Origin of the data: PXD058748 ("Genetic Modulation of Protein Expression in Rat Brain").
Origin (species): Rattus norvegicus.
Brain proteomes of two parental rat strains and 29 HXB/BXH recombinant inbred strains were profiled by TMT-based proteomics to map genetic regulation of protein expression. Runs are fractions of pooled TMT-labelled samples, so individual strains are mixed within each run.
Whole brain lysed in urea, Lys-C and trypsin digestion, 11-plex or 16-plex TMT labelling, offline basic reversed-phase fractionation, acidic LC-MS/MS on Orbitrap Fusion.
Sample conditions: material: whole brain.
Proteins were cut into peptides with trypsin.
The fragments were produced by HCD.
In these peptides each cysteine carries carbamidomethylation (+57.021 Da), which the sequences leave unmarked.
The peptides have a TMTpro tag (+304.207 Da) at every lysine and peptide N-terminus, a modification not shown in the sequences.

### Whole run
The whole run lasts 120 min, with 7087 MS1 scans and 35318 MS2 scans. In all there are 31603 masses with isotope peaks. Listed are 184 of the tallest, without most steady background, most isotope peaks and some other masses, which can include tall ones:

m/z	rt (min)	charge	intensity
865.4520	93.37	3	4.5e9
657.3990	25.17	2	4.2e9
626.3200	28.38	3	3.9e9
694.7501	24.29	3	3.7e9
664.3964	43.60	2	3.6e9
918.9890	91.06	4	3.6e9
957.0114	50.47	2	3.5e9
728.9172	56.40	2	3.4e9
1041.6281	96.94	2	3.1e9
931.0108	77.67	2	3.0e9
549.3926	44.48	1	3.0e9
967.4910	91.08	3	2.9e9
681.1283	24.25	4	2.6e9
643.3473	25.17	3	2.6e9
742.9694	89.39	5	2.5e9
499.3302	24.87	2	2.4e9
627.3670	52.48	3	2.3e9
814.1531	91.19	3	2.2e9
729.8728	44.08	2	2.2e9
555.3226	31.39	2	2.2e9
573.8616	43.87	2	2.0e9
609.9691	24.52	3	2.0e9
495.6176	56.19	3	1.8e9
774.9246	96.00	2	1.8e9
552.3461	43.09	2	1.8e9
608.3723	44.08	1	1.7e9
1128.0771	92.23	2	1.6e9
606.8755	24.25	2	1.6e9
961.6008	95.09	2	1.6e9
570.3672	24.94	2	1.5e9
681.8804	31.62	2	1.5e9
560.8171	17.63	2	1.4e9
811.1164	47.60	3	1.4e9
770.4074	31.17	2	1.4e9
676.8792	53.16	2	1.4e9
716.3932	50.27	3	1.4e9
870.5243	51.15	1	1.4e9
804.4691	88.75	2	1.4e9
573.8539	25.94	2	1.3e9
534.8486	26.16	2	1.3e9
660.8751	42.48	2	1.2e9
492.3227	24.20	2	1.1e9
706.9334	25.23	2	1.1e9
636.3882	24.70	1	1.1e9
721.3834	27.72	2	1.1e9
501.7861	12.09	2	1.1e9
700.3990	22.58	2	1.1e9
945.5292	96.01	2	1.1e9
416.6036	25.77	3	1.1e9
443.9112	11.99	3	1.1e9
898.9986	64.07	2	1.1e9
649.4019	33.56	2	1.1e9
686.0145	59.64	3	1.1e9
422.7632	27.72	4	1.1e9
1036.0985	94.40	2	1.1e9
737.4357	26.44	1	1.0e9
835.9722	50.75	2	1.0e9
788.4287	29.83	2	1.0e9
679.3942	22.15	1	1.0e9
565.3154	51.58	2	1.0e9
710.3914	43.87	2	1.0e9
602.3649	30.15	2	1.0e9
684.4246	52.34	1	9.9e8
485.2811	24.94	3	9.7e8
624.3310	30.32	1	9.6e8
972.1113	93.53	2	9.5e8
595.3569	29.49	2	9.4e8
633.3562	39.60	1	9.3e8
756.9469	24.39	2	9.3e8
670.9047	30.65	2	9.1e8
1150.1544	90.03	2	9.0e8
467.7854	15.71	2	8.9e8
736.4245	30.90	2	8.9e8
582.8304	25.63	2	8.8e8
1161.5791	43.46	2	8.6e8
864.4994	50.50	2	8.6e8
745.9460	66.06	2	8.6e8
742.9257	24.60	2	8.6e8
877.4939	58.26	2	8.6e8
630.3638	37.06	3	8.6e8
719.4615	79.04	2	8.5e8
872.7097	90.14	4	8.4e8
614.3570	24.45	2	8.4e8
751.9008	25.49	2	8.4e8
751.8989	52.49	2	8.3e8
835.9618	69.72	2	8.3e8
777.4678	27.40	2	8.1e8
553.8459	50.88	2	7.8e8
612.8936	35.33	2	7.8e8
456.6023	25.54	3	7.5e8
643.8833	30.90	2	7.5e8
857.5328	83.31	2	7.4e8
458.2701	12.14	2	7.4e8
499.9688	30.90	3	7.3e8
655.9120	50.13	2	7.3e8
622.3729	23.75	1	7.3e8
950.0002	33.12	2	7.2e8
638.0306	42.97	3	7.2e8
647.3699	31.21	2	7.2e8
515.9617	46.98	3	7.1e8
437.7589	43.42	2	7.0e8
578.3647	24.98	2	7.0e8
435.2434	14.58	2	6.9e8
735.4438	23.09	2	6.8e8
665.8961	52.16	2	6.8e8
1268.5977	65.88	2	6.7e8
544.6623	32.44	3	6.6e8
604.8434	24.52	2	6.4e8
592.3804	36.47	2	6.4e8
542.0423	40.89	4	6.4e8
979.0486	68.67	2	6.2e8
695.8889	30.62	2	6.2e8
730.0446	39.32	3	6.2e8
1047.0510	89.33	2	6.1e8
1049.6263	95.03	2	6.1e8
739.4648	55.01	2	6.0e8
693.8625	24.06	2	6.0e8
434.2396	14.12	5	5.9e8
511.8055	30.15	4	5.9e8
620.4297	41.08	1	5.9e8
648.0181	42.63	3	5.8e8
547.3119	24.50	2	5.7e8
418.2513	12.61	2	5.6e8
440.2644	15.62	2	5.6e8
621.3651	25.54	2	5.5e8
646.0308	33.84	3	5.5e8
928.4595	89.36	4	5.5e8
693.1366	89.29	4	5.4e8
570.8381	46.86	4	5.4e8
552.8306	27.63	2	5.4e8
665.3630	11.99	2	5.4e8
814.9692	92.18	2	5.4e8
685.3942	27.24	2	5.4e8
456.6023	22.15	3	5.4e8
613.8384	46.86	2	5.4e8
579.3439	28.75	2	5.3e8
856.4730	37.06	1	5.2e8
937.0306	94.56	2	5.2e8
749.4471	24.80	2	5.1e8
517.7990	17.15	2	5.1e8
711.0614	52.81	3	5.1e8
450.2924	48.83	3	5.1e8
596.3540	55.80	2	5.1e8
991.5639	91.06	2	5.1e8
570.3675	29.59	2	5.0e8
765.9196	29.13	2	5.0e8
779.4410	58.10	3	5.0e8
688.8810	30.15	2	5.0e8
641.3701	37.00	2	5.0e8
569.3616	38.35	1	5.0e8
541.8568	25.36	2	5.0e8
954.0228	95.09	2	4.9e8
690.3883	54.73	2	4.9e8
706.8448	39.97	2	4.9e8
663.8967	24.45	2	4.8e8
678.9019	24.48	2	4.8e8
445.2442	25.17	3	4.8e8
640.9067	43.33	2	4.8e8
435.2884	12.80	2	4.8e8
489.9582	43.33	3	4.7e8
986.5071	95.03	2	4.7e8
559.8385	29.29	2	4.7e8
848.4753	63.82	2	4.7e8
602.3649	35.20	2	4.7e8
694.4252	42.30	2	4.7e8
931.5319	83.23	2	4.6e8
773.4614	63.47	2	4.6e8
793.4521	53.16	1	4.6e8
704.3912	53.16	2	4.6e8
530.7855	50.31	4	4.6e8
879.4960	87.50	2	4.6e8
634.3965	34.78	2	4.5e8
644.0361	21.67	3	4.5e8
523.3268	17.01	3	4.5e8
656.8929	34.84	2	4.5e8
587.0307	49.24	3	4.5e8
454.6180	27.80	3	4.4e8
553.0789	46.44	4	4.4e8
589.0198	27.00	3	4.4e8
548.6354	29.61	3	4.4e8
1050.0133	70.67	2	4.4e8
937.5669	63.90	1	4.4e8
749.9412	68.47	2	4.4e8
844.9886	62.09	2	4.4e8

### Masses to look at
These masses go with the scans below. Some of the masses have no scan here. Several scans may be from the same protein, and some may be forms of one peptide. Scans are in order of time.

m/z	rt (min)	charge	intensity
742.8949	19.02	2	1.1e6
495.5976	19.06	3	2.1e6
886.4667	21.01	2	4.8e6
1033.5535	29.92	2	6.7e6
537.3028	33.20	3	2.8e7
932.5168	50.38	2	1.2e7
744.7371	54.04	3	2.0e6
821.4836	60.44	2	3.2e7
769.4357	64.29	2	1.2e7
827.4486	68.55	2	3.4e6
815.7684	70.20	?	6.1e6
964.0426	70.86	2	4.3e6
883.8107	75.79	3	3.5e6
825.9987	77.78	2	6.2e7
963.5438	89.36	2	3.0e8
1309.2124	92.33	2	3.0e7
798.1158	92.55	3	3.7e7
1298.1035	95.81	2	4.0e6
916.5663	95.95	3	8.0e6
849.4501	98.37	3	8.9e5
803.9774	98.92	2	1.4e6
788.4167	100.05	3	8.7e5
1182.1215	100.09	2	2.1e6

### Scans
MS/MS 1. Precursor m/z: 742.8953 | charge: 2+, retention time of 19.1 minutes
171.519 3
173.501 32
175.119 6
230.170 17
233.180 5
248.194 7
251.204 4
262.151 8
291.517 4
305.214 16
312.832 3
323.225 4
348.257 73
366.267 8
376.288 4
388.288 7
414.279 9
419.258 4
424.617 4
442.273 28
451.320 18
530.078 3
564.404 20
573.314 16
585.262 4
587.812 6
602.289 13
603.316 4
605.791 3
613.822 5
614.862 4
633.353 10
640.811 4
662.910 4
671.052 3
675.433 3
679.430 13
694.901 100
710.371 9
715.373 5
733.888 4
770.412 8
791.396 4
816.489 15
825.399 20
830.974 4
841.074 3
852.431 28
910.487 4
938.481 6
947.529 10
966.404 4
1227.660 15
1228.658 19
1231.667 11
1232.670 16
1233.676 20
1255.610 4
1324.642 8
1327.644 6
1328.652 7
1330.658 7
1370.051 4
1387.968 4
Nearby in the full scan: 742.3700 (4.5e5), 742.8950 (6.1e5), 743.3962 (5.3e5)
Sequence: NVDHLPGGESR [highly likely]
Protein: TBC1 domain family member 1 (Tbc1d1, A0A8I5ZMX5)
Assignments: {"y1": 175.119, "y2": 262.151, "cleaved tag": 305.214, "b1": 419.258, "y6-NH3": 585.262, "y6": 602.289, "b9-H2O++": 603.316, "b3": 633.353, "y7": 715.373, "parent-H2O++": 733.888, "b4": 770.412, "y8": 852.431}

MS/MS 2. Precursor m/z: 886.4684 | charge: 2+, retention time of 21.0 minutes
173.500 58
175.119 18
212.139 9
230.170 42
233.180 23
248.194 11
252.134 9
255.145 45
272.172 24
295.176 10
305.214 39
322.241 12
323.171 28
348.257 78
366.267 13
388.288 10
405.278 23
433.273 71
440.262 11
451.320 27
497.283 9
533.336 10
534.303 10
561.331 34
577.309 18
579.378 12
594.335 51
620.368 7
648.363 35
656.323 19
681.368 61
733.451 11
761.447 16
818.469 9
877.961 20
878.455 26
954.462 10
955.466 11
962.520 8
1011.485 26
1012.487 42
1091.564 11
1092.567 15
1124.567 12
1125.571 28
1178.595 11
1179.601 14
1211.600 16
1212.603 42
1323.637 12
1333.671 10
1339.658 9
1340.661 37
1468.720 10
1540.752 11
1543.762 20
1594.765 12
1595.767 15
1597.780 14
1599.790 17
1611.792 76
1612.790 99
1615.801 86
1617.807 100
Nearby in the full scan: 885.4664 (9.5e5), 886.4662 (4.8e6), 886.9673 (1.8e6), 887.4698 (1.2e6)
Sequence: QQSLGGSESPGPAPR [almost certain]
Protein: FHF complex subunit HOOK-interacting protein 1B (Fhip1b, A0ABK0LEE8)
Assignments: {"y1": 175.119, "int. PGP": 252.134, "y2-NH3": 255.145, "y2": 272.172, "cleaved tag": 305.214, "int. PGPA": 323.171, "a1": 405.278, "b1": 433.273, "y4": 440.262, "y5": 497.283, "a2": 533.336, "b2": 561.331, "y6-NH3": 577.309, "y6": 594.335, "a3": 620.368, "b3": 648.363, "y7": 681.368, "a4": 733.451, "b4": 761.447, "b5": 818.469, "y10": 954.462, "y10 13C": 955.466, "b7": 962.520, "y11": 1011.485, "b8": 1091.564, "b8 13C": 1092.567, "y12": 1124.567, "b9": 1178.595, "b9 13C": 1179.601, "y13": 1211.600, "y14": 1339.658}

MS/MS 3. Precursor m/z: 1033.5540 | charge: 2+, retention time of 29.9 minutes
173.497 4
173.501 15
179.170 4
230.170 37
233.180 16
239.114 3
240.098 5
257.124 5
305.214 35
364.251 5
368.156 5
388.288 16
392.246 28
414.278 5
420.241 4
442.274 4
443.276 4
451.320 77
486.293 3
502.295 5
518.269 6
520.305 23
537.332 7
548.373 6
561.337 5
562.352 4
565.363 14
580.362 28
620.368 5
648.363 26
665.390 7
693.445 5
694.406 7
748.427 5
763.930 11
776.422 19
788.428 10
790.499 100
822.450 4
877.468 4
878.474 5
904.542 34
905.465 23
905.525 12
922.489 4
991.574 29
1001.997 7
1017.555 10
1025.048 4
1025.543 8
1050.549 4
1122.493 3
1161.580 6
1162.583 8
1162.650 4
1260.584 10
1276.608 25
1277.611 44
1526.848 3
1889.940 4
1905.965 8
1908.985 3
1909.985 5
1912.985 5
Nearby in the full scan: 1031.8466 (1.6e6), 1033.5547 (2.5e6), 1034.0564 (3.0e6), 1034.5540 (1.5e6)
Sequence: SQQQEQQDPLEK [almost certain]
Protein: Cytoplasmic polyadenylation element binding protein 4 (Cpeb4, A0A0G2K3Y6)
Assignments: {"int. QQ": 257.124, "cleaved tag": 305.214, "a1": 364.251, "b1": 392.246, "y1": 451.320, "b2-H2O": 502.295, "b2": 520.305, "y2-H2O": 562.352, "y2": 580.362, "a3": 620.368, "b3": 648.363, "y3": 693.445, "a4": 748.427, "b4": 776.422, "y4": 790.499, "a5": 877.468, "b5": 905.465, "y5": 905.525, "parent-NH3++": 1025.048, "parent-NH3++ 13C": 1025.543, "b7": 1161.580, "b7 13C": 1162.583, "b8": 1276.608}

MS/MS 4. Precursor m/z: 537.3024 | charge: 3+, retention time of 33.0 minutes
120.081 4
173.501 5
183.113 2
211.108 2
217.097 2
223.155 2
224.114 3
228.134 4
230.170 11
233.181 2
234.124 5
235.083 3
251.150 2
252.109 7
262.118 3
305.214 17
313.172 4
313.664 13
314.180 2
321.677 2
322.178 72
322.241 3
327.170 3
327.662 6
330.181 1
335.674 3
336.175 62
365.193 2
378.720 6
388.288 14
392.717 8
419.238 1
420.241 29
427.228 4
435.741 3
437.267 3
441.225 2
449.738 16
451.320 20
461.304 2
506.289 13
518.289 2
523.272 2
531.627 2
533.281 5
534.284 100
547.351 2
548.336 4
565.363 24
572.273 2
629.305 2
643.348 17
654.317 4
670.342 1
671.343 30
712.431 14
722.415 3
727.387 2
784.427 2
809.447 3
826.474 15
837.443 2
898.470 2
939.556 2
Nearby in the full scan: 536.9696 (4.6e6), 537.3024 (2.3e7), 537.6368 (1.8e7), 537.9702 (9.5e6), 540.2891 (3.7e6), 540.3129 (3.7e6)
Sequence: DNHLNFNK [almost certain]
Protein: Intersectin-1 (Itsn1, Q9WVE9)
Assignments: {"immonium F": 120.081, "int. HL-CO": 223.155, "int. NH-CO": 224.114, "int. LN": 228.134, "int. NF-CO": 234.124, "int. HL": 251.150, "int. NH": 252.109, "int. NF": 262.118, "cleaved tag": 305.214, "b3-H2O++": 327.170, "b3-NH3++": 327.662, "b3++": 336.175, "int. NHL": 365.193, "b4++": 392.717, "b1": 420.241, "b5-NH3++": 441.225, "b5++": 449.738, "y1": 451.320, "a2": 506.289, "b6++": 523.272, "parent-NH3+++": 531.627, "b2": 534.284, "y2-H2O": 547.351, "y2-NH3": 548.336, "y2": 565.363, "a3": 643.348, "b3-NH3": 654.317, "b3": 671.343, "y3": 712.431, "b4": 784.427, "y4-NH3": 809.447, "y4": 826.474, "b5": 898.470, "y5": 939.556}

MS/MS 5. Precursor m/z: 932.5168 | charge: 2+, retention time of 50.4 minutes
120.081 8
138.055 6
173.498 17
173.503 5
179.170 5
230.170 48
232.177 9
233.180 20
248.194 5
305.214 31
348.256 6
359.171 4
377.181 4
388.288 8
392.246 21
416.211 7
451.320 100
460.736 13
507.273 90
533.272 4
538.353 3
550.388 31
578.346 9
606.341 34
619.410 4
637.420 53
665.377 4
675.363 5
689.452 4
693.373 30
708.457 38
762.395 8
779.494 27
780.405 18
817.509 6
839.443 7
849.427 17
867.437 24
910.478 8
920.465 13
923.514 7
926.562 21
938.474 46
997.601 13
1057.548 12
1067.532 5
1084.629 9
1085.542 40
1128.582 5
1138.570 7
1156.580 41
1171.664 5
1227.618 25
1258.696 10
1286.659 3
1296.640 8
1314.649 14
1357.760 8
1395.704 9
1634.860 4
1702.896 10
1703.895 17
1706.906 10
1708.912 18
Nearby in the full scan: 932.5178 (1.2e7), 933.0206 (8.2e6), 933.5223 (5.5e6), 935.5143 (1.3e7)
Sequence: SDVSSSAFAASVK [almost certain]
Protein: Huntingtin (Htt, P51111)
Assignments: {"immonium F": 120.081, "cleaved tag": 305.214, "int. SAFA": 377.181, "b1": 392.246, "y1": 451.320, "b2": 507.273, "y2": 550.388, "a3": 578.346, "b3": 606.341, "y3-H2O": 619.410, "y3": 637.420, "a4": 665.377, "b4-H2O": 675.363, "b4": 693.373, "y4": 708.457, "b5-H2O": 762.395, "y5": 779.494, "b5": 780.405, "a6": 839.443, "b6-H2O": 849.427, "b6": 867.437, "a7": 910.478, "b7-H2O": 920.465, "parent-H2O++": 923.514, "y6": 926.562, "b7": 938.474, "y7": 997.601, "a8": 1057.548, "b8-H2O": 1067.532, "y8": 1084.629, "b8": 1085.542, "a9": 1128.582, "b9-H2O": 1138.570, "b9": 1156.580, "y9": 1171.664, "b10": 1227.618, "y10": 1258.696, "a11": 1286.659, "b11-H2O": 1296.640, "b11": 1314.649, "y11": 1357.760, "b12-H2O": 1395.704}

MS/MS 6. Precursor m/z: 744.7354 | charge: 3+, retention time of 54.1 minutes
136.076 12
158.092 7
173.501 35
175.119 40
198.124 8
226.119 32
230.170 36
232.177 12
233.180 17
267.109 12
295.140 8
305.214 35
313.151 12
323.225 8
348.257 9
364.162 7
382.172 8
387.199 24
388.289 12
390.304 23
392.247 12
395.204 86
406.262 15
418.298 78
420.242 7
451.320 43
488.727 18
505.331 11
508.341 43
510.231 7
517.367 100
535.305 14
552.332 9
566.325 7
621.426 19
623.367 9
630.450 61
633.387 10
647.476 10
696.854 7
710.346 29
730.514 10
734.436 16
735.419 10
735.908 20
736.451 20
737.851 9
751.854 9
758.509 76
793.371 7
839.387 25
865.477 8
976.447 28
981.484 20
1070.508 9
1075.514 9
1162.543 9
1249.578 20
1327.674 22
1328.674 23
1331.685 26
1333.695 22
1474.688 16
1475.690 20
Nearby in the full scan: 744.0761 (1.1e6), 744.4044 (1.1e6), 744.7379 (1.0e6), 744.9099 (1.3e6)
Sequence: LVLQPQSSVHETVDGYR [almost certain]
Protein: Exocyst complex component 6 (Exoc6, O54923)
Assignments: {"immonium Y": 136.076, "y1-NH3": 158.092, "y1": 175.119, "int. QP-CO": 198.124, "int. QP": 226.119, "int. HE": 267.109, "int. PQS-H2O": 295.140, "cleaved tag": 305.214, "int. PQS": 313.151, "a1": 390.304, "y3": 395.204, "b1": 418.298, "y8++": 488.727, "y4": 510.231, "b2": 517.367, "b3": 630.450, "y6": 710.346, "a4": 730.514, "y13++": 737.851, "b4": 758.509, "y14-NH3++": 793.371, "y7": 839.387, "y8": 976.447, "y9": 1075.514, "y10": 1162.543, "y11": 1249.578, "y13": 1474.688, "y13 13C": 1475.690}

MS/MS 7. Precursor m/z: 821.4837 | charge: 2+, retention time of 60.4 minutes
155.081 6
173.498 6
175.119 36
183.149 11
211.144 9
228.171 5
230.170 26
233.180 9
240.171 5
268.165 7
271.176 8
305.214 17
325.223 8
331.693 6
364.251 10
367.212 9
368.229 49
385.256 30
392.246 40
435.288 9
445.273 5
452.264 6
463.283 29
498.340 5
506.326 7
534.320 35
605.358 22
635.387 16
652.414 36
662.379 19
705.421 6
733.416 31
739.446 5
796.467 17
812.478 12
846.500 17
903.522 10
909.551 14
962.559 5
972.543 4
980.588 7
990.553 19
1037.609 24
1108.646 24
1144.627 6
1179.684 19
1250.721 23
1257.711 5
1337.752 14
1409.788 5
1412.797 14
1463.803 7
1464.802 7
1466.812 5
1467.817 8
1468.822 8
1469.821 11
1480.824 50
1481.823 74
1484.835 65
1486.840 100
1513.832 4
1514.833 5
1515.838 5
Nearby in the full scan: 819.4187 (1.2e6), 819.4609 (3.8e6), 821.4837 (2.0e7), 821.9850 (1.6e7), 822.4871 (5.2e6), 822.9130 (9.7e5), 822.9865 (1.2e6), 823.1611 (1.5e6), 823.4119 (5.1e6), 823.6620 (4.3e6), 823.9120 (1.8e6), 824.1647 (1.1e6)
Sequence: SAAAGALGSPGLPLR [almost certain]
Protein: Liprin-alpha-3 (Ppfia3, Q91Z79)
Assignments: {"int. PG": 155.081, "y1": 175.119, "int. LP-CO": 183.149, "int. LP": 211.144, "int. PGL": 268.165, "y2-NH3": 271.176, "cleaved tag": 305.214, "a1": 364.251, "y3-NH3": 368.229, "y3": 385.256, "b1": 392.246, "a2": 435.288, "b2-H2O": 445.273, "b2": 463.283, "y4": 498.340, "a3": 506.326, "b3": 534.320, "b4": 605.358, "y6-NH3": 635.387, "y6": 652.414, "b5": 662.379, "a6": 705.421, "b6": 733.416, "y7": 739.446, "y8": 796.467, "parent-H2O++": 812.478, "b7": 846.500, "b8": 903.522, "y9": 909.551, "a9": 962.559, "b9-H2O": 972.543, "y10": 980.588, "b9": 990.553, "y11": 1037.609, "y12": 1108.646, "b11": 1144.627, "y13": 1179.684, "y14": 1250.721, "b12": 1257.711}

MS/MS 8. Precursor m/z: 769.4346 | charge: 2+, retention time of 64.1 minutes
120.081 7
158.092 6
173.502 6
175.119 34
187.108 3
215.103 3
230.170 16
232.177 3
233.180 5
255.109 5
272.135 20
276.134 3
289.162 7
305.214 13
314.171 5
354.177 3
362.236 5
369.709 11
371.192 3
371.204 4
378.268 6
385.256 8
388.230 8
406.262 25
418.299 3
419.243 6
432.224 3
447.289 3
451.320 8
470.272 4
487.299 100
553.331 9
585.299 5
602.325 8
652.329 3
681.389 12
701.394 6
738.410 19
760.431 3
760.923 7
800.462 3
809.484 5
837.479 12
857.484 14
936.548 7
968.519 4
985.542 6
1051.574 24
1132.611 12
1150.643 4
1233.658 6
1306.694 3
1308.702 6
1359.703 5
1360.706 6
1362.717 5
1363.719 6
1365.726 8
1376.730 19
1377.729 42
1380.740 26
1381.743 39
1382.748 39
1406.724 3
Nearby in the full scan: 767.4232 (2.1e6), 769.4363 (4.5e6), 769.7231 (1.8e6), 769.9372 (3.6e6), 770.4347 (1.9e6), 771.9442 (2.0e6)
Sequence: TFQGVVDVVNR [almost certain]
Protein: Ribosome-releasing factor 2, mitochondrial (Gfm2, Q5BJP6)
Assignments: {"immonium F": 120.081, "y1-NH3": 158.092, "y1": 175.119, "int. VD-CO": 187.108, "int. VD": 215.103, "y2-NH3": 272.135, "int. FQ": 276.134, "y2": 289.162, "cleaved tag": 305.214, "int. VVD": 314.171, "int. GVVD": 371.192, "y3-NH3": 371.204, "a1": 378.268, "y3": 388.230, "b1": 406.262, "int. FQGV": 432.224, "y4-NH3": 470.272, "y4": 487.299, "b2": 553.331, "y5-NH3": 585.299, "y5": 602.325, "b3": 681.389, "y6": 701.394, "b4": 738.410, "parent-H2O++": 760.431, "parent-NH3++": 760.923, "y7": 800.462, "a5": 809.484, "b5": 837.479, "y8": 857.484, "b6": 936.548, "y9-NH3": 968.519, "y9": 985.542, "b7": 1051.574, "y10": 1132.611, "b8": 1150.643}

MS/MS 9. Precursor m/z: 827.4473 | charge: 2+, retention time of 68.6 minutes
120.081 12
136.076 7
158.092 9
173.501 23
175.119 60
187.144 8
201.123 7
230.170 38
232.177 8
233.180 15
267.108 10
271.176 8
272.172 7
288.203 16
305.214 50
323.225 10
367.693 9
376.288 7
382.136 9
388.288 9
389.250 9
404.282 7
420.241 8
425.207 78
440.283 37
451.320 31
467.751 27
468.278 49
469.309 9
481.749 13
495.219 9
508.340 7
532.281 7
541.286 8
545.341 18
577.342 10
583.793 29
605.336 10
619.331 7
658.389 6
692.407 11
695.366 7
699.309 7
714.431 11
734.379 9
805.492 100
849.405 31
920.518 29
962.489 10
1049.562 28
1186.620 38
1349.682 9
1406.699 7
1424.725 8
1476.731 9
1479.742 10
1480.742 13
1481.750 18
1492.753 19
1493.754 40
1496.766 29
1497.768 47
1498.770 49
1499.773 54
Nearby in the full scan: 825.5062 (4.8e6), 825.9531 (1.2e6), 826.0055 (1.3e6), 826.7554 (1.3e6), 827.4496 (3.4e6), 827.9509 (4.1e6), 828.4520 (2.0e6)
Sequence: YHEDIFGVTLR [almost certain]
Protein: Nitric oxide synthase 1 (Nos1, P29476)
Assignments: {"immonium F": 120.081, "immonium Y": 136.076, "y1-NH3": 158.092, "y1": 175.119, "int. VT": 201.123, "int. HE": 267.108, "y2-NH3": 271.176, "y2": 288.203, "cleaved tag": 305.214, "int. HED": 382.136, "y3": 389.250, "a1": 440.283, "b1": 468.278, "b5++": 481.749, "int. HEDI": 495.219, "y5": 545.341, "a2": 577.342, "b7++": 583.793, "b2": 605.336, "y6": 692.407, "b3": 734.379, "y7": 805.492, "b4": 849.405, "y8": 920.518, "b5": 962.489, "y9": 1049.562, "y10": 1186.620}

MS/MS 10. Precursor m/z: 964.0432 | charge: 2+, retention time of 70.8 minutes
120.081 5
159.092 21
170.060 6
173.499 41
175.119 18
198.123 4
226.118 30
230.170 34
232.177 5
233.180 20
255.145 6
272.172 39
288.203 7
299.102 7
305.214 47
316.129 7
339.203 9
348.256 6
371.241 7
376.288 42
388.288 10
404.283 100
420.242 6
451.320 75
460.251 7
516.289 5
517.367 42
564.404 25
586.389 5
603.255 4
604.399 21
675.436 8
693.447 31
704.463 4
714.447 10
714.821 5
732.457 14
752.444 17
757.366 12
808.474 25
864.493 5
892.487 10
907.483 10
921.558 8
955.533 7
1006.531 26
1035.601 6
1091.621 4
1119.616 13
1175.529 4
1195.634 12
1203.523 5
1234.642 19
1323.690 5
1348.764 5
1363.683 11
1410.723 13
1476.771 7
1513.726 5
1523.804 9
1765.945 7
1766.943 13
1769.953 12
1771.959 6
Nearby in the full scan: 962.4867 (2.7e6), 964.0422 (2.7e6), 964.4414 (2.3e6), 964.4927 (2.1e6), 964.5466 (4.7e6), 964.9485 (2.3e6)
Sequence: VLSQCNIDELK [almost certain]
Protein: Kinase D-interacting substrate of 220 kDa (Kidins220, Q9EQG6)
Assignments: {"cleaved tag": 305.214, "a1": 376.288, "b1": 404.283, "y1": 451.320, "b2": 517.367, "y2": 564.404, "b3-H2O": 586.389, "b3": 604.399, "y3-H2O": 675.436, "y3": 693.447, "a4": 704.463, "b4-H2O": 714.447, "b4": 732.457, "y4": 808.474, "a5": 864.493, "b5": 892.487, "y5": 921.558, "parent-NH3++": 955.533, "b6": 1006.531, "y6": 1035.601, "a7": 1091.621, "b7": 1119.616, "y7": 1195.634, "b8": 1234.642, "y8": 1323.690, "b9": 1363.683, "y9": 1410.723, "b10": 1476.771, "y10": 1523.804}

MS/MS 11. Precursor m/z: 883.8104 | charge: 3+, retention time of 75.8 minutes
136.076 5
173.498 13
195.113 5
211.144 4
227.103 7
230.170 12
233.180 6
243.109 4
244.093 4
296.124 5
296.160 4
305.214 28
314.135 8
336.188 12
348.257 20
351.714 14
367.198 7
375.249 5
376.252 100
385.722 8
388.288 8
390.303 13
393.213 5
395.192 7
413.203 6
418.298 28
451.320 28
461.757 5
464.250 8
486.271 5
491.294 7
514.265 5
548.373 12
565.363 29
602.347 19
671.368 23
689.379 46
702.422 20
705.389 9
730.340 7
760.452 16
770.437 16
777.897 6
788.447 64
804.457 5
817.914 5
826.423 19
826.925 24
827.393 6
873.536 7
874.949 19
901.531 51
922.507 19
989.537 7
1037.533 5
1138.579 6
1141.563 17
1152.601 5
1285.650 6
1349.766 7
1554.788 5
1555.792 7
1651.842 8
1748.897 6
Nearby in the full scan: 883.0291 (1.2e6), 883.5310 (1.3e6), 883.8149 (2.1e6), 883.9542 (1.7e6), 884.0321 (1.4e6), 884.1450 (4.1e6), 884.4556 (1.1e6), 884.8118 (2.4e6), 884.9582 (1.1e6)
Sequence: APESVLPPPTAFTDGYHNK [almost certain]
Protein: Coiled-coil domain-containing protein 141 (Ccdc141, D3ZEY0)
Assignments: {"immonium Y": 136.076, "int. PP": 195.113, "int. LP": 211.144, "int. PE": 227.103, "int. PES-H2O": 296.124, "int. PPT": 296.160, "cleaved tag": 305.214, "int. PES": 314.135, "a1": 348.257, "y3++": 351.714, "int. PPTA": 367.198, "b1": 376.252, "int. PPPT": 393.213, "int. PESV": 413.203, "y1": 451.320, "y5++": 461.757, "int. PPPTA": 464.250, "int. PPTAF": 514.265, "y2": 565.363, "b3": 602.347, "b4-H2O": 671.368, "b4": 689.379, "y3": 702.422, "a5": 760.452, "b5-H2O": 770.437, "y11++": 777.897, "b5": 788.447, "y12-NH3++": 817.914, "y12++": 826.423, "y12++ 13C": 826.925, "a6": 873.536, "y13++": 874.949, "b6": 901.531, "y5": 922.507, "y6": 1037.533, "y7": 1138.579, "y8": 1285.650, "y11": 1554.788, "y11 13C": 1555.792, "y12": 1651.842, "y13": 1748.897}

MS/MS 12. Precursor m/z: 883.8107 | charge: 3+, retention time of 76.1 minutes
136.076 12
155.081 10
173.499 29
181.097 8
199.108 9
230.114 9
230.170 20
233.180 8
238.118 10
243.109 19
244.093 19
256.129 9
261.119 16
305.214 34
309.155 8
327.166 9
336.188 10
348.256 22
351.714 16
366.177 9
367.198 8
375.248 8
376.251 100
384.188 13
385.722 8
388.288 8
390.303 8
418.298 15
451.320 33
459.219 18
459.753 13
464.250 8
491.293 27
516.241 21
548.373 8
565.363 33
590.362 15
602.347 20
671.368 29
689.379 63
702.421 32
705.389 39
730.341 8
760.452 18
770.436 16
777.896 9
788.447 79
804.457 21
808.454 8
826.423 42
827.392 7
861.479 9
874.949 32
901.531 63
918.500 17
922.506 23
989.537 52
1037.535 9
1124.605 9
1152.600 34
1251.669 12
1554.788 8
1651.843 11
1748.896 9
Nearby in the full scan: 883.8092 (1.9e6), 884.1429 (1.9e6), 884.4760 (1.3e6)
Same precursor as scan 11 and at about the same time. The peaks in common include that scan's y5, y6, y11, y11++, y12, y12++, y13 and y13++.
Sequence: APESVLPPPTAFTDGYHNK [almost certain]
Protein: Coiled-coil domain-containing protein 141 (Ccdc141, D3ZEY0)
Assignments: {"immonium Y": 136.076, "int. PT-H2O": 181.097, "int. PT": 199.108, "cleaved tag": 305.214, "a1": 348.256, "y3++": 351.714, "int. PPTA": 367.198, "b1": 376.251, "y1": 451.320, "int. PPPTA": 464.250, "y2": 565.363, "b3": 602.347, "b4-H2O": 671.368, "b4": 689.379, "y3": 702.421, "a5": 760.452, "b5-H2O": 770.436, "y11++": 777.896, "b5": 788.447, "y12++": 826.423, "y13++": 874.949, "b6": 901.531, "y5": 922.506, "y6": 1037.535, "y11": 1554.788, "y12": 1651.843, "y13": 1748.896}

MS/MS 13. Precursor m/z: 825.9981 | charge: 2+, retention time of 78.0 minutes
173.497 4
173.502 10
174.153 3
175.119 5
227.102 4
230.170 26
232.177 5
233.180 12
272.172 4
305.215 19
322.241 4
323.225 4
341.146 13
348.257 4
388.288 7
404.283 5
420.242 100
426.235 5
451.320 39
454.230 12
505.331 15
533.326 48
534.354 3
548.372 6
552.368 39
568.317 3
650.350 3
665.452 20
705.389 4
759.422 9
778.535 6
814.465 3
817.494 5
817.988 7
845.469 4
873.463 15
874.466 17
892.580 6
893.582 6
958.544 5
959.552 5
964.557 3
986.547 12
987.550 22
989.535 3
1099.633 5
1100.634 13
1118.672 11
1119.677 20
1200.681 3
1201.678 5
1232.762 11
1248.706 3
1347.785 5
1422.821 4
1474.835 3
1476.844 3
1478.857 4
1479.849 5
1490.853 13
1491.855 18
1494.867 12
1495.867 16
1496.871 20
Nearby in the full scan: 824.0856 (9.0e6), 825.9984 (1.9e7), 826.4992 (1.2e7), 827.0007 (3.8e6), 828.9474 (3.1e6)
Sequence: DLPENLLTK [almost certain]
Protein: RalA-binding protein 1 (Ralbp1, Q62796)
Assignments: {"int. PE": 227.102, "cleaved tag": 305.215, "int. PEN": 341.146, "b1": 420.242, "y1": 451.320, "int. LPEN": 454.230, "a2": 505.331, "b2": 533.326, "y2-H2O": 534.354, "y2": 552.368, "y3": 665.452, "b4": 759.422, "y4": 778.535, "parent-NH3++": 817.494, "parent-NH3++ 13C": 817.988, "a5": 845.469, "b5": 873.463, "y5": 892.580, "y5 13C": 893.582, "b6": 986.547, "b7": 1099.633, "y7": 1118.672, "b8": 1200.681}

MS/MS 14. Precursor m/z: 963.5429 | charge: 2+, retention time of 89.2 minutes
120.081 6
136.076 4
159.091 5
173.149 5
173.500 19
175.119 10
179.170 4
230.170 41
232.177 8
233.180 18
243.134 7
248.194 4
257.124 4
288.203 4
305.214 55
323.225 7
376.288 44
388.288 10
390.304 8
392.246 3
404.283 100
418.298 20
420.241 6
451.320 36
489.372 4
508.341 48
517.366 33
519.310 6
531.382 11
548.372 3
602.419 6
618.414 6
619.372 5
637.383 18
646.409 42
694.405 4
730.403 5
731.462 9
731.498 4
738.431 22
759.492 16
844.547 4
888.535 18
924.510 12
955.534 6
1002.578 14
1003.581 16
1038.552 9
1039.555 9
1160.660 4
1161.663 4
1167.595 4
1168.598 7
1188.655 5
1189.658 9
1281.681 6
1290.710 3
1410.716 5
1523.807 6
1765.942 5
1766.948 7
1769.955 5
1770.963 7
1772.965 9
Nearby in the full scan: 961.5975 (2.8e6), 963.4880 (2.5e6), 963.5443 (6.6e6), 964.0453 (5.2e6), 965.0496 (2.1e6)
Sequence: VIELENWTEGK [almost certain]
Protein: Ethylmalonyl-CoA decarboxylase (Echdc1, Q6AYG5)
Assignments: {"immonium W": 159.091, "int. IE": 243.134, "cleaved tag": 305.214, "a1": 376.288, "b1": 404.283, "y1": 451.320, "a2": 489.372, "y2": 508.341, "b2": 517.366, "a3": 618.414, "y3-H2O": 619.372, "y3": 637.383, "b3": 646.409, "a4": 731.498, "y4": 738.431, "b4": 759.492, "b5": 888.535, "y5": 924.510, "b6": 1002.578, "b6 13C": 1003.581, "y6": 1038.552, "y6 13C": 1039.555, "a7": 1160.660, "a7 13C": 1161.663, "y7": 1167.595, "b7": 1188.655}

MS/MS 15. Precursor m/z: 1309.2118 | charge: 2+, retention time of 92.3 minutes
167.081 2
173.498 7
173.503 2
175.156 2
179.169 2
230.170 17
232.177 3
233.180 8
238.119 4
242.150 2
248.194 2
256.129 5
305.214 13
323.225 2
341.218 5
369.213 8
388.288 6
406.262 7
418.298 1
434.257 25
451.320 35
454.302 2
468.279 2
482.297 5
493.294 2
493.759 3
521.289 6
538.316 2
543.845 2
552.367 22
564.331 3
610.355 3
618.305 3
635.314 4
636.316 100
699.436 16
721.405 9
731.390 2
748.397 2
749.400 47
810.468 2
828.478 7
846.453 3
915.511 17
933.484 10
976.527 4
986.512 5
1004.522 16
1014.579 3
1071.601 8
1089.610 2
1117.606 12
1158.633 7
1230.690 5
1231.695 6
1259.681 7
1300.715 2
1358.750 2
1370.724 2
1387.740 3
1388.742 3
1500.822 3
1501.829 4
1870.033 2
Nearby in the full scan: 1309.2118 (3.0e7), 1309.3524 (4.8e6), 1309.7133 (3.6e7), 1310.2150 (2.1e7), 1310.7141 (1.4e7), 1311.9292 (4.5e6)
Sequence: ESDLPSAILQTSGVSEFTK [almost certain]
Protein: Cell division cycle 5-like protein (Cdc5l, O08837)
Assignments: {"int. PSA-H2O": 238.119, "int. LQ": 242.150, "int. PSA": 256.129, "cleaved tag": 305.214, "int. LPSA": 369.213, "a1": 406.262, "b1": 434.257, "y1": 451.320, "int. PSAIL": 482.297, "a2": 493.294, "b2": 521.289, "y2": 552.367, "int. PSAILQ": 610.355, "b3-H2O": 618.305, "b3": 636.316, "y3": 699.436, "a4": 721.405, "b4-H2O": 731.390, "b4": 749.400, "y4-H2O": 810.468, "y4": 828.478, "b5": 846.453, "y5": 915.511, "b6": 933.484, "a7": 976.527, "b7-H2O": 986.512, "b7": 1004.522, "y6": 1014.579, "y7": 1071.601, "a8": 1089.610, "b8": 1117.606, "y8": 1158.633, "b9": 1230.690, "b9 13C": 1231.695, "y9": 1259.681, "b10": 1358.750, "y10-NH3": 1370.724, "y10": 1387.740, "y10 13C": 1388.742, "y11": 1500.822, "y11 13C": 1501.829}

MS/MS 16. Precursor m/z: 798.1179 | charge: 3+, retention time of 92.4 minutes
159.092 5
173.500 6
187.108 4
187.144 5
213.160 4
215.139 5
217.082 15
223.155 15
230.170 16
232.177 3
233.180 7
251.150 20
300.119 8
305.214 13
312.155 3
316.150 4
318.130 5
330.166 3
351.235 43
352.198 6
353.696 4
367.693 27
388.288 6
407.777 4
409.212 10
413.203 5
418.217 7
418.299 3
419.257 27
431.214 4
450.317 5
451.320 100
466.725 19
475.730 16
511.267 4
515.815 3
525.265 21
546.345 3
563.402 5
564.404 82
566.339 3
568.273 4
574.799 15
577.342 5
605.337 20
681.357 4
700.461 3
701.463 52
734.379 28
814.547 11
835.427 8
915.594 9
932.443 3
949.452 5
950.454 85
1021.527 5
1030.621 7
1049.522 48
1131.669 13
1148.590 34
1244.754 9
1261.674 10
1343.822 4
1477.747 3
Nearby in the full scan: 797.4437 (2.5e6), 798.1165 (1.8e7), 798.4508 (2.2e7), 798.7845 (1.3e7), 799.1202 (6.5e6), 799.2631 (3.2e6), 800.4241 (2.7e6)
Sequence: NWETDVVLTDTLHLK [almost certain]
Protein: Nitric oxide synthase 1 (Nos1, P29476)
Assignments: {"immonium W": 159.092, "int. LT-CO": 187.144, "int. VL": 213.160, "int. LT": 215.139, "int. TD": 217.082, "int. LH-CO": 223.155, "int. LH": 251.150, "int. TDT-H2O": 300.119, "cleaved tag": 305.214, "int. LTD-H2O": 312.155, "int. TDV": 316.150, "int. TDT": 318.130, "int. LTD": 330.166, "y3++": 351.235, "int. TLH": 352.198, "y4++": 407.777, "b1": 419.257, "int. LTDT": 431.214, "y1": 451.320, "y6++": 515.815, "y2": 564.404, "y7++": 566.339, "a2": 577.342, "b2": 605.337, "y3": 701.463, "b3": 734.379, "y4": 814.547, "b4": 835.427, "y5": 915.594, "b5-H2O": 932.443, "b5": 950.454, "a6": 1021.527, "y6": 1030.621, "b6": 1049.522, "y7": 1131.669, "b7": 1148.590, "y8": 1244.754, "b8": 1261.674, "y9": 1343.822, "b10": 1477.747}

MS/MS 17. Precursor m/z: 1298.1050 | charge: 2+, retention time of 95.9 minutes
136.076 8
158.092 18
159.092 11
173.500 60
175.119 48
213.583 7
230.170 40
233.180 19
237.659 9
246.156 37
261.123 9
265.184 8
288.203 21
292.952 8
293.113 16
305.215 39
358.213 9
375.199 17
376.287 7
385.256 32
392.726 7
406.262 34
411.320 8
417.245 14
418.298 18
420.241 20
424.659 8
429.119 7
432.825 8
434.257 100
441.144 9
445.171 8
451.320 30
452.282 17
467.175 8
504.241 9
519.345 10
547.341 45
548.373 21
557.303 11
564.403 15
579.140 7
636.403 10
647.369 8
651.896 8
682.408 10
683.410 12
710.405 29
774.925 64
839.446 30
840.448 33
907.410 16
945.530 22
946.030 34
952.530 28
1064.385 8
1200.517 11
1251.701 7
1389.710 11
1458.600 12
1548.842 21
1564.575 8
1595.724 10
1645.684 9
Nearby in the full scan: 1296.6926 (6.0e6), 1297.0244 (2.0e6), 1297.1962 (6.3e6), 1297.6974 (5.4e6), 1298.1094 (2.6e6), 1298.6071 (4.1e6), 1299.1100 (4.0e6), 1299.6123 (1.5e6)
Sequence: ELYELWEEYETQSSEEAR [almost certain]
Protein: 5'-deoxynucleotidase HDDC2 (Hddc2, A0ABK0LVN3)
Assignments: {"immonium Y": 136.076, "y1-NH3": 158.092, "immonium W": 159.092, "y1": 175.119, "y2": 246.156, "cleaved tag": 305.215, "y3": 375.199, "a1": 406.262, "b1": 434.257, "int. WEE": 445.171, "y4": 504.241, "a2": 519.345, "b2": 547.341, "a3": 682.408, "b3": 710.405, "b4": 839.446, "y8": 907.410, "b5": 952.530}

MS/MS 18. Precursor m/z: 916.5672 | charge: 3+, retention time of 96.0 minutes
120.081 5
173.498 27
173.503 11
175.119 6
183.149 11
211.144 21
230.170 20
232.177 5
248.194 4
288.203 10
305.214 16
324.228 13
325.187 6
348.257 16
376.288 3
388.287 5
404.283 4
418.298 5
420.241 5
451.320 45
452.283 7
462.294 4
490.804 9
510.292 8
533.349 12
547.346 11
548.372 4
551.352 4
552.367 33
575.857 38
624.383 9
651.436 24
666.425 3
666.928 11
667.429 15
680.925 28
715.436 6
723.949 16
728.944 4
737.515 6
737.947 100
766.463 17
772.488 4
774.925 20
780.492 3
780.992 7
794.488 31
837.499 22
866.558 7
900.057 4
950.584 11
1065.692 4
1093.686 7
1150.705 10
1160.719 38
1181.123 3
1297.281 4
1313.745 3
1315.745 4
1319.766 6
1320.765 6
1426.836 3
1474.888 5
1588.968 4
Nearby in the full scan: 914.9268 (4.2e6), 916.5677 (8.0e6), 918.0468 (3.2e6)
Sequence: KEGGLGPLNIPLLADVTK [almost certain]
Protein: Peroxiredoxin-2 (rCG_51106, A6IY45)
Assignments: {"int. PL-CO": 183.149, "int. PL": 211.144, "cleaved tag": 305.214, "int. IPL": 324.228, "int. PLN": 325.187, "y1": 451.320, "b3++": 462.294, "b4++": 490.804, "int. PLLAD": 510.292, "b5++": 547.346, "y2": 552.367, "b6++": 575.857, "b7++": 624.383, "y3": 651.436, "b8++": 680.925, "b9-H2O++": 728.944, "b1": 737.515, "b9++": 737.947, "y4": 766.463, "b10++": 794.488, "y5": 837.499, "b2": 866.558, "y6": 950.584, "a5": 1065.692, "b5": 1093.686, "b6": 1150.705, "y8": 1160.719, "b9": 1474.888}

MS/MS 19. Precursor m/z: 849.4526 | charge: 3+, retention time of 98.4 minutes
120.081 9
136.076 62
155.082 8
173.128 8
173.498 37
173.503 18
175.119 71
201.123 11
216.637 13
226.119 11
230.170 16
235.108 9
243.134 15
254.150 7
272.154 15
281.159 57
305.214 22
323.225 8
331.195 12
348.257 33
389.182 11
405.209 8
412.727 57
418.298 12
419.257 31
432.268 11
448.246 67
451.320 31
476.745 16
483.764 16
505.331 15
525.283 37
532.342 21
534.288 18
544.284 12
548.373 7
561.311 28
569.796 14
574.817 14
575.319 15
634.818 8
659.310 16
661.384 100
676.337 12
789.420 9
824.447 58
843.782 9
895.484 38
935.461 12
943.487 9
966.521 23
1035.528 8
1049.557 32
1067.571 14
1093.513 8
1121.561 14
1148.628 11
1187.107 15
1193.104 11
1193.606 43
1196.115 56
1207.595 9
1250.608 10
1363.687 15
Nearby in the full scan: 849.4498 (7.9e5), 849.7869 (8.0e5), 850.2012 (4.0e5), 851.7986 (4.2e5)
Sequence: NLEYAATVLESVYIDETRR [almost certain]
Protein: Dual specificity calcium/calmodulin-dependent 3',5'-cyclic nucleotide phosphodiesterase 1C (Pde1c, Q63421)
Assignments: {"immonium Y": 136.076, "int. TV-CO": 173.128, "y1": 175.119, "int. TV": 201.123, "y3++": 216.637, "int. YA": 235.108, "int. LE": 243.134, "y4-H2O++": 272.154, "y4++": 281.159, "cleaved tag": 305.214, "b1": 419.257, "y3": 432.268, "y7++": 476.745, "b2": 532.342, "y4-NH3": 544.284, "y4": 561.311, "y9++": 569.796, "y5-NH3": 659.310, "b3": 661.384, "y5": 676.337, "y6": 789.420, "b4": 824.447, "parent-NH3+++": 843.782, "b5": 895.484, "y7-NH3": 935.461, "y16++": 943.487, "b6": 966.521, "b7-H2O": 1049.557, "b7": 1067.571, "y9-NH3": 1121.561, "b8-H2O": 1148.628, "y10-NH3": 1250.608, "y11-NH3": 1363.687}

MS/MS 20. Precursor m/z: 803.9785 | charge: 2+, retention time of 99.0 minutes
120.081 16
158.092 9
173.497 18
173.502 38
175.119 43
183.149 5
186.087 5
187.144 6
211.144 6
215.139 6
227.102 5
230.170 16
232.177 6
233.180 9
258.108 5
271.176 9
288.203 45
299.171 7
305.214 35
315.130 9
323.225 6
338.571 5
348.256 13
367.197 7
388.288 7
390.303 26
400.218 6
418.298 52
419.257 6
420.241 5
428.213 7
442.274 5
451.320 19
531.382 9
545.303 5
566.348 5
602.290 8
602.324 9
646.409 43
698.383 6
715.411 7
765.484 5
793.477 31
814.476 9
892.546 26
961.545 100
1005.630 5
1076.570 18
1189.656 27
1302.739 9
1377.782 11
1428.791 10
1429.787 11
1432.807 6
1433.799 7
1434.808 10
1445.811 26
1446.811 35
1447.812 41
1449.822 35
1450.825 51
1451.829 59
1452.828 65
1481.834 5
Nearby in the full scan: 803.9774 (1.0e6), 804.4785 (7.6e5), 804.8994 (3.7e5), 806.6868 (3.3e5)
Sequence: LLDFVLGQEIR [almost certain]
Protein: Metal transporter CNNM4 (Cnnm4, P0C588)
Assignments: {"immonium F": 120.081, "y1-NH3": 158.092, "y1": 175.119, "int. GQ": 186.087, "int. QE": 258.108, "y2-NH3": 271.176, "y2": 288.203, "int. LGQ": 299.171, "cleaved tag": 305.214, "int. GQE": 315.130, "a1": 390.303, "y3-NH3": 400.218, "b1": 418.298, "int. LGQE": 428.213, "b2": 531.382, "y4": 545.303, "y5": 602.324, "b3": 646.409, "y6-NH3": 698.383, "y6": 715.411, "a4": 765.484, "b4": 793.477, "y7": 814.476, "b5": 892.546, "y8": 961.545, "b6": 1005.630, "y9": 1076.570, "y10": 1189.656}

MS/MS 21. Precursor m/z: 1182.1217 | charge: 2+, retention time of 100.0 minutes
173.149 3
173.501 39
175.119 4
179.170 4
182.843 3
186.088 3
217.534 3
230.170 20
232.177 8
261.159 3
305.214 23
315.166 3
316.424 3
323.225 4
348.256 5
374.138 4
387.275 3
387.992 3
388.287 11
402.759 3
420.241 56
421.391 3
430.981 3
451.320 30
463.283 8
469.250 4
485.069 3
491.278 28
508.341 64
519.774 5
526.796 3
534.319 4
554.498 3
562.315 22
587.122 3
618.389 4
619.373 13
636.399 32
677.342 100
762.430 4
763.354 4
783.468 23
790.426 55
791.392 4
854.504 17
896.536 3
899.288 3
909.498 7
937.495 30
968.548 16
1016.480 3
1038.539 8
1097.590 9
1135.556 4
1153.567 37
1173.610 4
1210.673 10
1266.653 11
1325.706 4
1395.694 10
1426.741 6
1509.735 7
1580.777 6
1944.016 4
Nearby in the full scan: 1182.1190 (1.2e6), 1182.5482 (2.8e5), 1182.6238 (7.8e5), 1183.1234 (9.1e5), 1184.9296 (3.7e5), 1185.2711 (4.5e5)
Sequence: DAADLFTDLENAFQGK [almost certain]
Protein: Tubulin gamma complex component 3 (Tubgcp3, A0A8I6GLP6)
Assignments: {"int. NA": 186.088, "int. LF": 261.159, "cleaved tag": 305.214, "b1": 420.241, "y1": 451.320, "a2": 463.283, "b2": 491.278, "y2": 508.341, "a3": 534.319, "b3": 562.315, "y3-H2O": 618.389, "y3-NH3": 619.373, "y3": 636.399, "b4": 677.342, "a5": 762.430, "y4": 783.468, "b5": 790.426, "y5": 854.504, "a6": 909.498, "b6": 937.495, "y6": 968.548, "b7": 1038.539, "y7": 1097.590, "b8-H2O": 1135.556, "b8": 1153.567, "parent-NH3++": 1173.610, "y8": 1210.673, "b9": 1266.653, "y9": 1325.706, "b10": 1395.694, "y10": 1426.741, "b11": 1509.735, "b12": 1580.777, "y15": 1944.016}

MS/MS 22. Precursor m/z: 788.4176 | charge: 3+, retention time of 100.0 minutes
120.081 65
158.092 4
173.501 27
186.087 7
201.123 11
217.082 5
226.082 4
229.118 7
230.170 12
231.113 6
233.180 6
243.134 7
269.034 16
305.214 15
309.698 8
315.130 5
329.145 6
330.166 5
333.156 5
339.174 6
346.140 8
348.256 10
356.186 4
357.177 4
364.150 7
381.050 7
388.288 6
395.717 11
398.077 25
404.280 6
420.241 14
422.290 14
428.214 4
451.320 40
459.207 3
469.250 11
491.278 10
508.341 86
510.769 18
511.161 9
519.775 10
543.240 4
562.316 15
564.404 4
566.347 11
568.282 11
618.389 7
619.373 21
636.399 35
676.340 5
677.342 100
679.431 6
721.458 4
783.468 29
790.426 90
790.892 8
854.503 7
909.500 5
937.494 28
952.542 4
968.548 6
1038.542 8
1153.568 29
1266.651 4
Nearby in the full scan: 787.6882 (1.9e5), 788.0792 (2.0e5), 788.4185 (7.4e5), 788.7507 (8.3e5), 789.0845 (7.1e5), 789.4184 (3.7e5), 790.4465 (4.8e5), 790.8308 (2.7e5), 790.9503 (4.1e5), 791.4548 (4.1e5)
Same neutral mass as scan 21, at another charge and at about the same time. The peaks in common include that scan's b8, b9, y1, y2, y3, y4, y5 and y6.
Sequence: DAADLFTDLENAFQGK [almost certain]
Protein: Tubulin gamma complex component 3 (Tubgcp3, A0A8I6GLP6)
Assignments: {"immonium F": 120.081, "int. NA-CO": 158.092, "int. NA": 186.087, "int. DL-CO": 201.123, "int. TD": 217.082, "int. DL": 229.118, "int. LE": 243.134, "cleaved tag": 305.214, "int. ENA": 315.130, "int. TDL": 330.166, "int. NAF": 333.156, "int. FTD-H2O": 346.140, "int. LEN": 357.177, "int. FTD": 364.150, "b1": 420.241, "int. LENA": 428.214, "y1": 451.320, "int. TDLE": 459.207, "b2": 491.278, "y2": 508.341, "b3": 562.316, "y3-H2O": 618.389, "y3-NH3": 619.373, "y3": 636.399, "b4": 677.342, "y4": 783.468, "b5": 790.426, "y5": 854.503, "a6": 909.500, "b6": 937.494, "y6": 968.548, "b7": 1038.542, "b8": 1153.568, "b9": 1266.651}

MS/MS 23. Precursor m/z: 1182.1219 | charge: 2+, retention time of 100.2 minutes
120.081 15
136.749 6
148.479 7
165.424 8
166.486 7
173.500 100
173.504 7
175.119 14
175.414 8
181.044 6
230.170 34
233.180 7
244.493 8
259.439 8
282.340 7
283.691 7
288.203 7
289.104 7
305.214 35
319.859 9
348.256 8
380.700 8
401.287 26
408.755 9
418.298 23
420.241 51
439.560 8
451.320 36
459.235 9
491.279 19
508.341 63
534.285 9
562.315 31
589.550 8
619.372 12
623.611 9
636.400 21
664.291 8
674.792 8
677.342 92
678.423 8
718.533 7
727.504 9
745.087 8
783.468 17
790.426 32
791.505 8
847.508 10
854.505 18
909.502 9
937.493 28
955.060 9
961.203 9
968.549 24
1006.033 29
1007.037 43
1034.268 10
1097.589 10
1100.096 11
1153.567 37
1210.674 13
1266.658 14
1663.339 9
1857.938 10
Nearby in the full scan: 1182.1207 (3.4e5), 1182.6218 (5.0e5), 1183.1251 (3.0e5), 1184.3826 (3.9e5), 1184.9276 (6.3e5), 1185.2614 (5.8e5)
Same precursor as scan 21 and at about the same time. The peaks in common include that scan's y1, y2, y3, y4, y5, y6, y7 and y8.
Sequence: DAADLFTDLENAFQGK [almost certain]
Protein: Tubulin gamma complex component 3 (Tubgcp3, A0A8I6GLP6)
Assignments: {"immonium F": 120.081, "cleaved tag": 305.214, "b1": 420.241, "y1": 451.320, "b2": 491.279, "y2": 508.341, "b3": 562.315, "y3-NH3": 619.372, "y3": 636.400, "b4": 677.342, "y4": 783.468, "b5": 790.426, "y5": 854.505, "a6": 909.502, "b6": 937.493, "y6": 968.549, "y7": 1097.589, "b8": 1153.567, "y8": 1210.674, "b9": 1266.658}

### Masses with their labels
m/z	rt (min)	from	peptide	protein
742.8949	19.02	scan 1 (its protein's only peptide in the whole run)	NVDHLPGGESR	Tbc1d1 (rests on one peptide)
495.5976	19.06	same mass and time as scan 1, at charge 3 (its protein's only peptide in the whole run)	NVDHLPGGESR	Tbc1d1 (rests on one peptide)
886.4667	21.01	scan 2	QQSLGGSESPGPAPR	Fhip1b
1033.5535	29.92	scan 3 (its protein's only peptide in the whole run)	SQQQEQQDPLEK	Cpeb4 (rests on one peptide)
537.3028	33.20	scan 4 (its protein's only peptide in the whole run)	DNHLNFNK	Itsn1 (rests on one peptide)
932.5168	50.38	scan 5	SDVSSSAFAASVK	Htt
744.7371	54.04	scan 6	LVLQPQSSVHETVDGYR	Exoc6
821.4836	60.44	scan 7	SAAAGALGSPGLPLR	Ppfia3
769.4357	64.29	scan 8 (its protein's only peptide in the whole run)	TFQGVVDVVNR	Gfm2 (rests on one peptide)
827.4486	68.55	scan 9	YHEDIFGVTLR	Nos1
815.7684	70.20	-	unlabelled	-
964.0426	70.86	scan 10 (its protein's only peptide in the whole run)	VLSQCNIDELK	Kidins220 (rests on one peptide)
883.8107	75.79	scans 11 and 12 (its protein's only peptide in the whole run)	APESVLPPPTAFTDGYHNK	Ccdc141 (rests on one peptide)
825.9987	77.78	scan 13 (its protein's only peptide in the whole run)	DLPENLLTK	Ralbp1 (rests on one peptide)
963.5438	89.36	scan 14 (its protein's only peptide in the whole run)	VIELENWTEGK	Echdc1 (rests on one peptide)
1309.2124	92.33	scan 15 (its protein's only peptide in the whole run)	ESDLPSAILQTSGVSEFTK	Cdc5l (rests on one peptide)
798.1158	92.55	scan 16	NWETDVVLTDTLHLK	Nos1
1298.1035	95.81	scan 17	ELYELWEEYETQSSEEAR	Hddc2
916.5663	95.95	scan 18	KEGGLGPLNIPLLADVTK	Peroxiredoxin-2 (A6IY45)
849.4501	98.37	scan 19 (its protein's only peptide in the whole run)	NLEYAATVLESVYIDETRR	Pde1c (rests on one peptide)
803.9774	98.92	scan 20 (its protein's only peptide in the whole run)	LLDFVLGQEIR	Cnnm4 (rests on one peptide)
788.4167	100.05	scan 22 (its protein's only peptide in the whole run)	DAADLFTDLENAFQGK	Tubgcp3 (rests on one peptide)
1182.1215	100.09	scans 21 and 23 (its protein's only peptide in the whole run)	DAADLFTDLENAFQGK	Tubgcp3 (rests on one peptide)

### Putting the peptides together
- Scans 9 and 16: 2 peptides of Nitric oxide synthase 1 (Nos1, P29476). These scans cover residues 305-319 and 1390-1400 of its 1429 residues.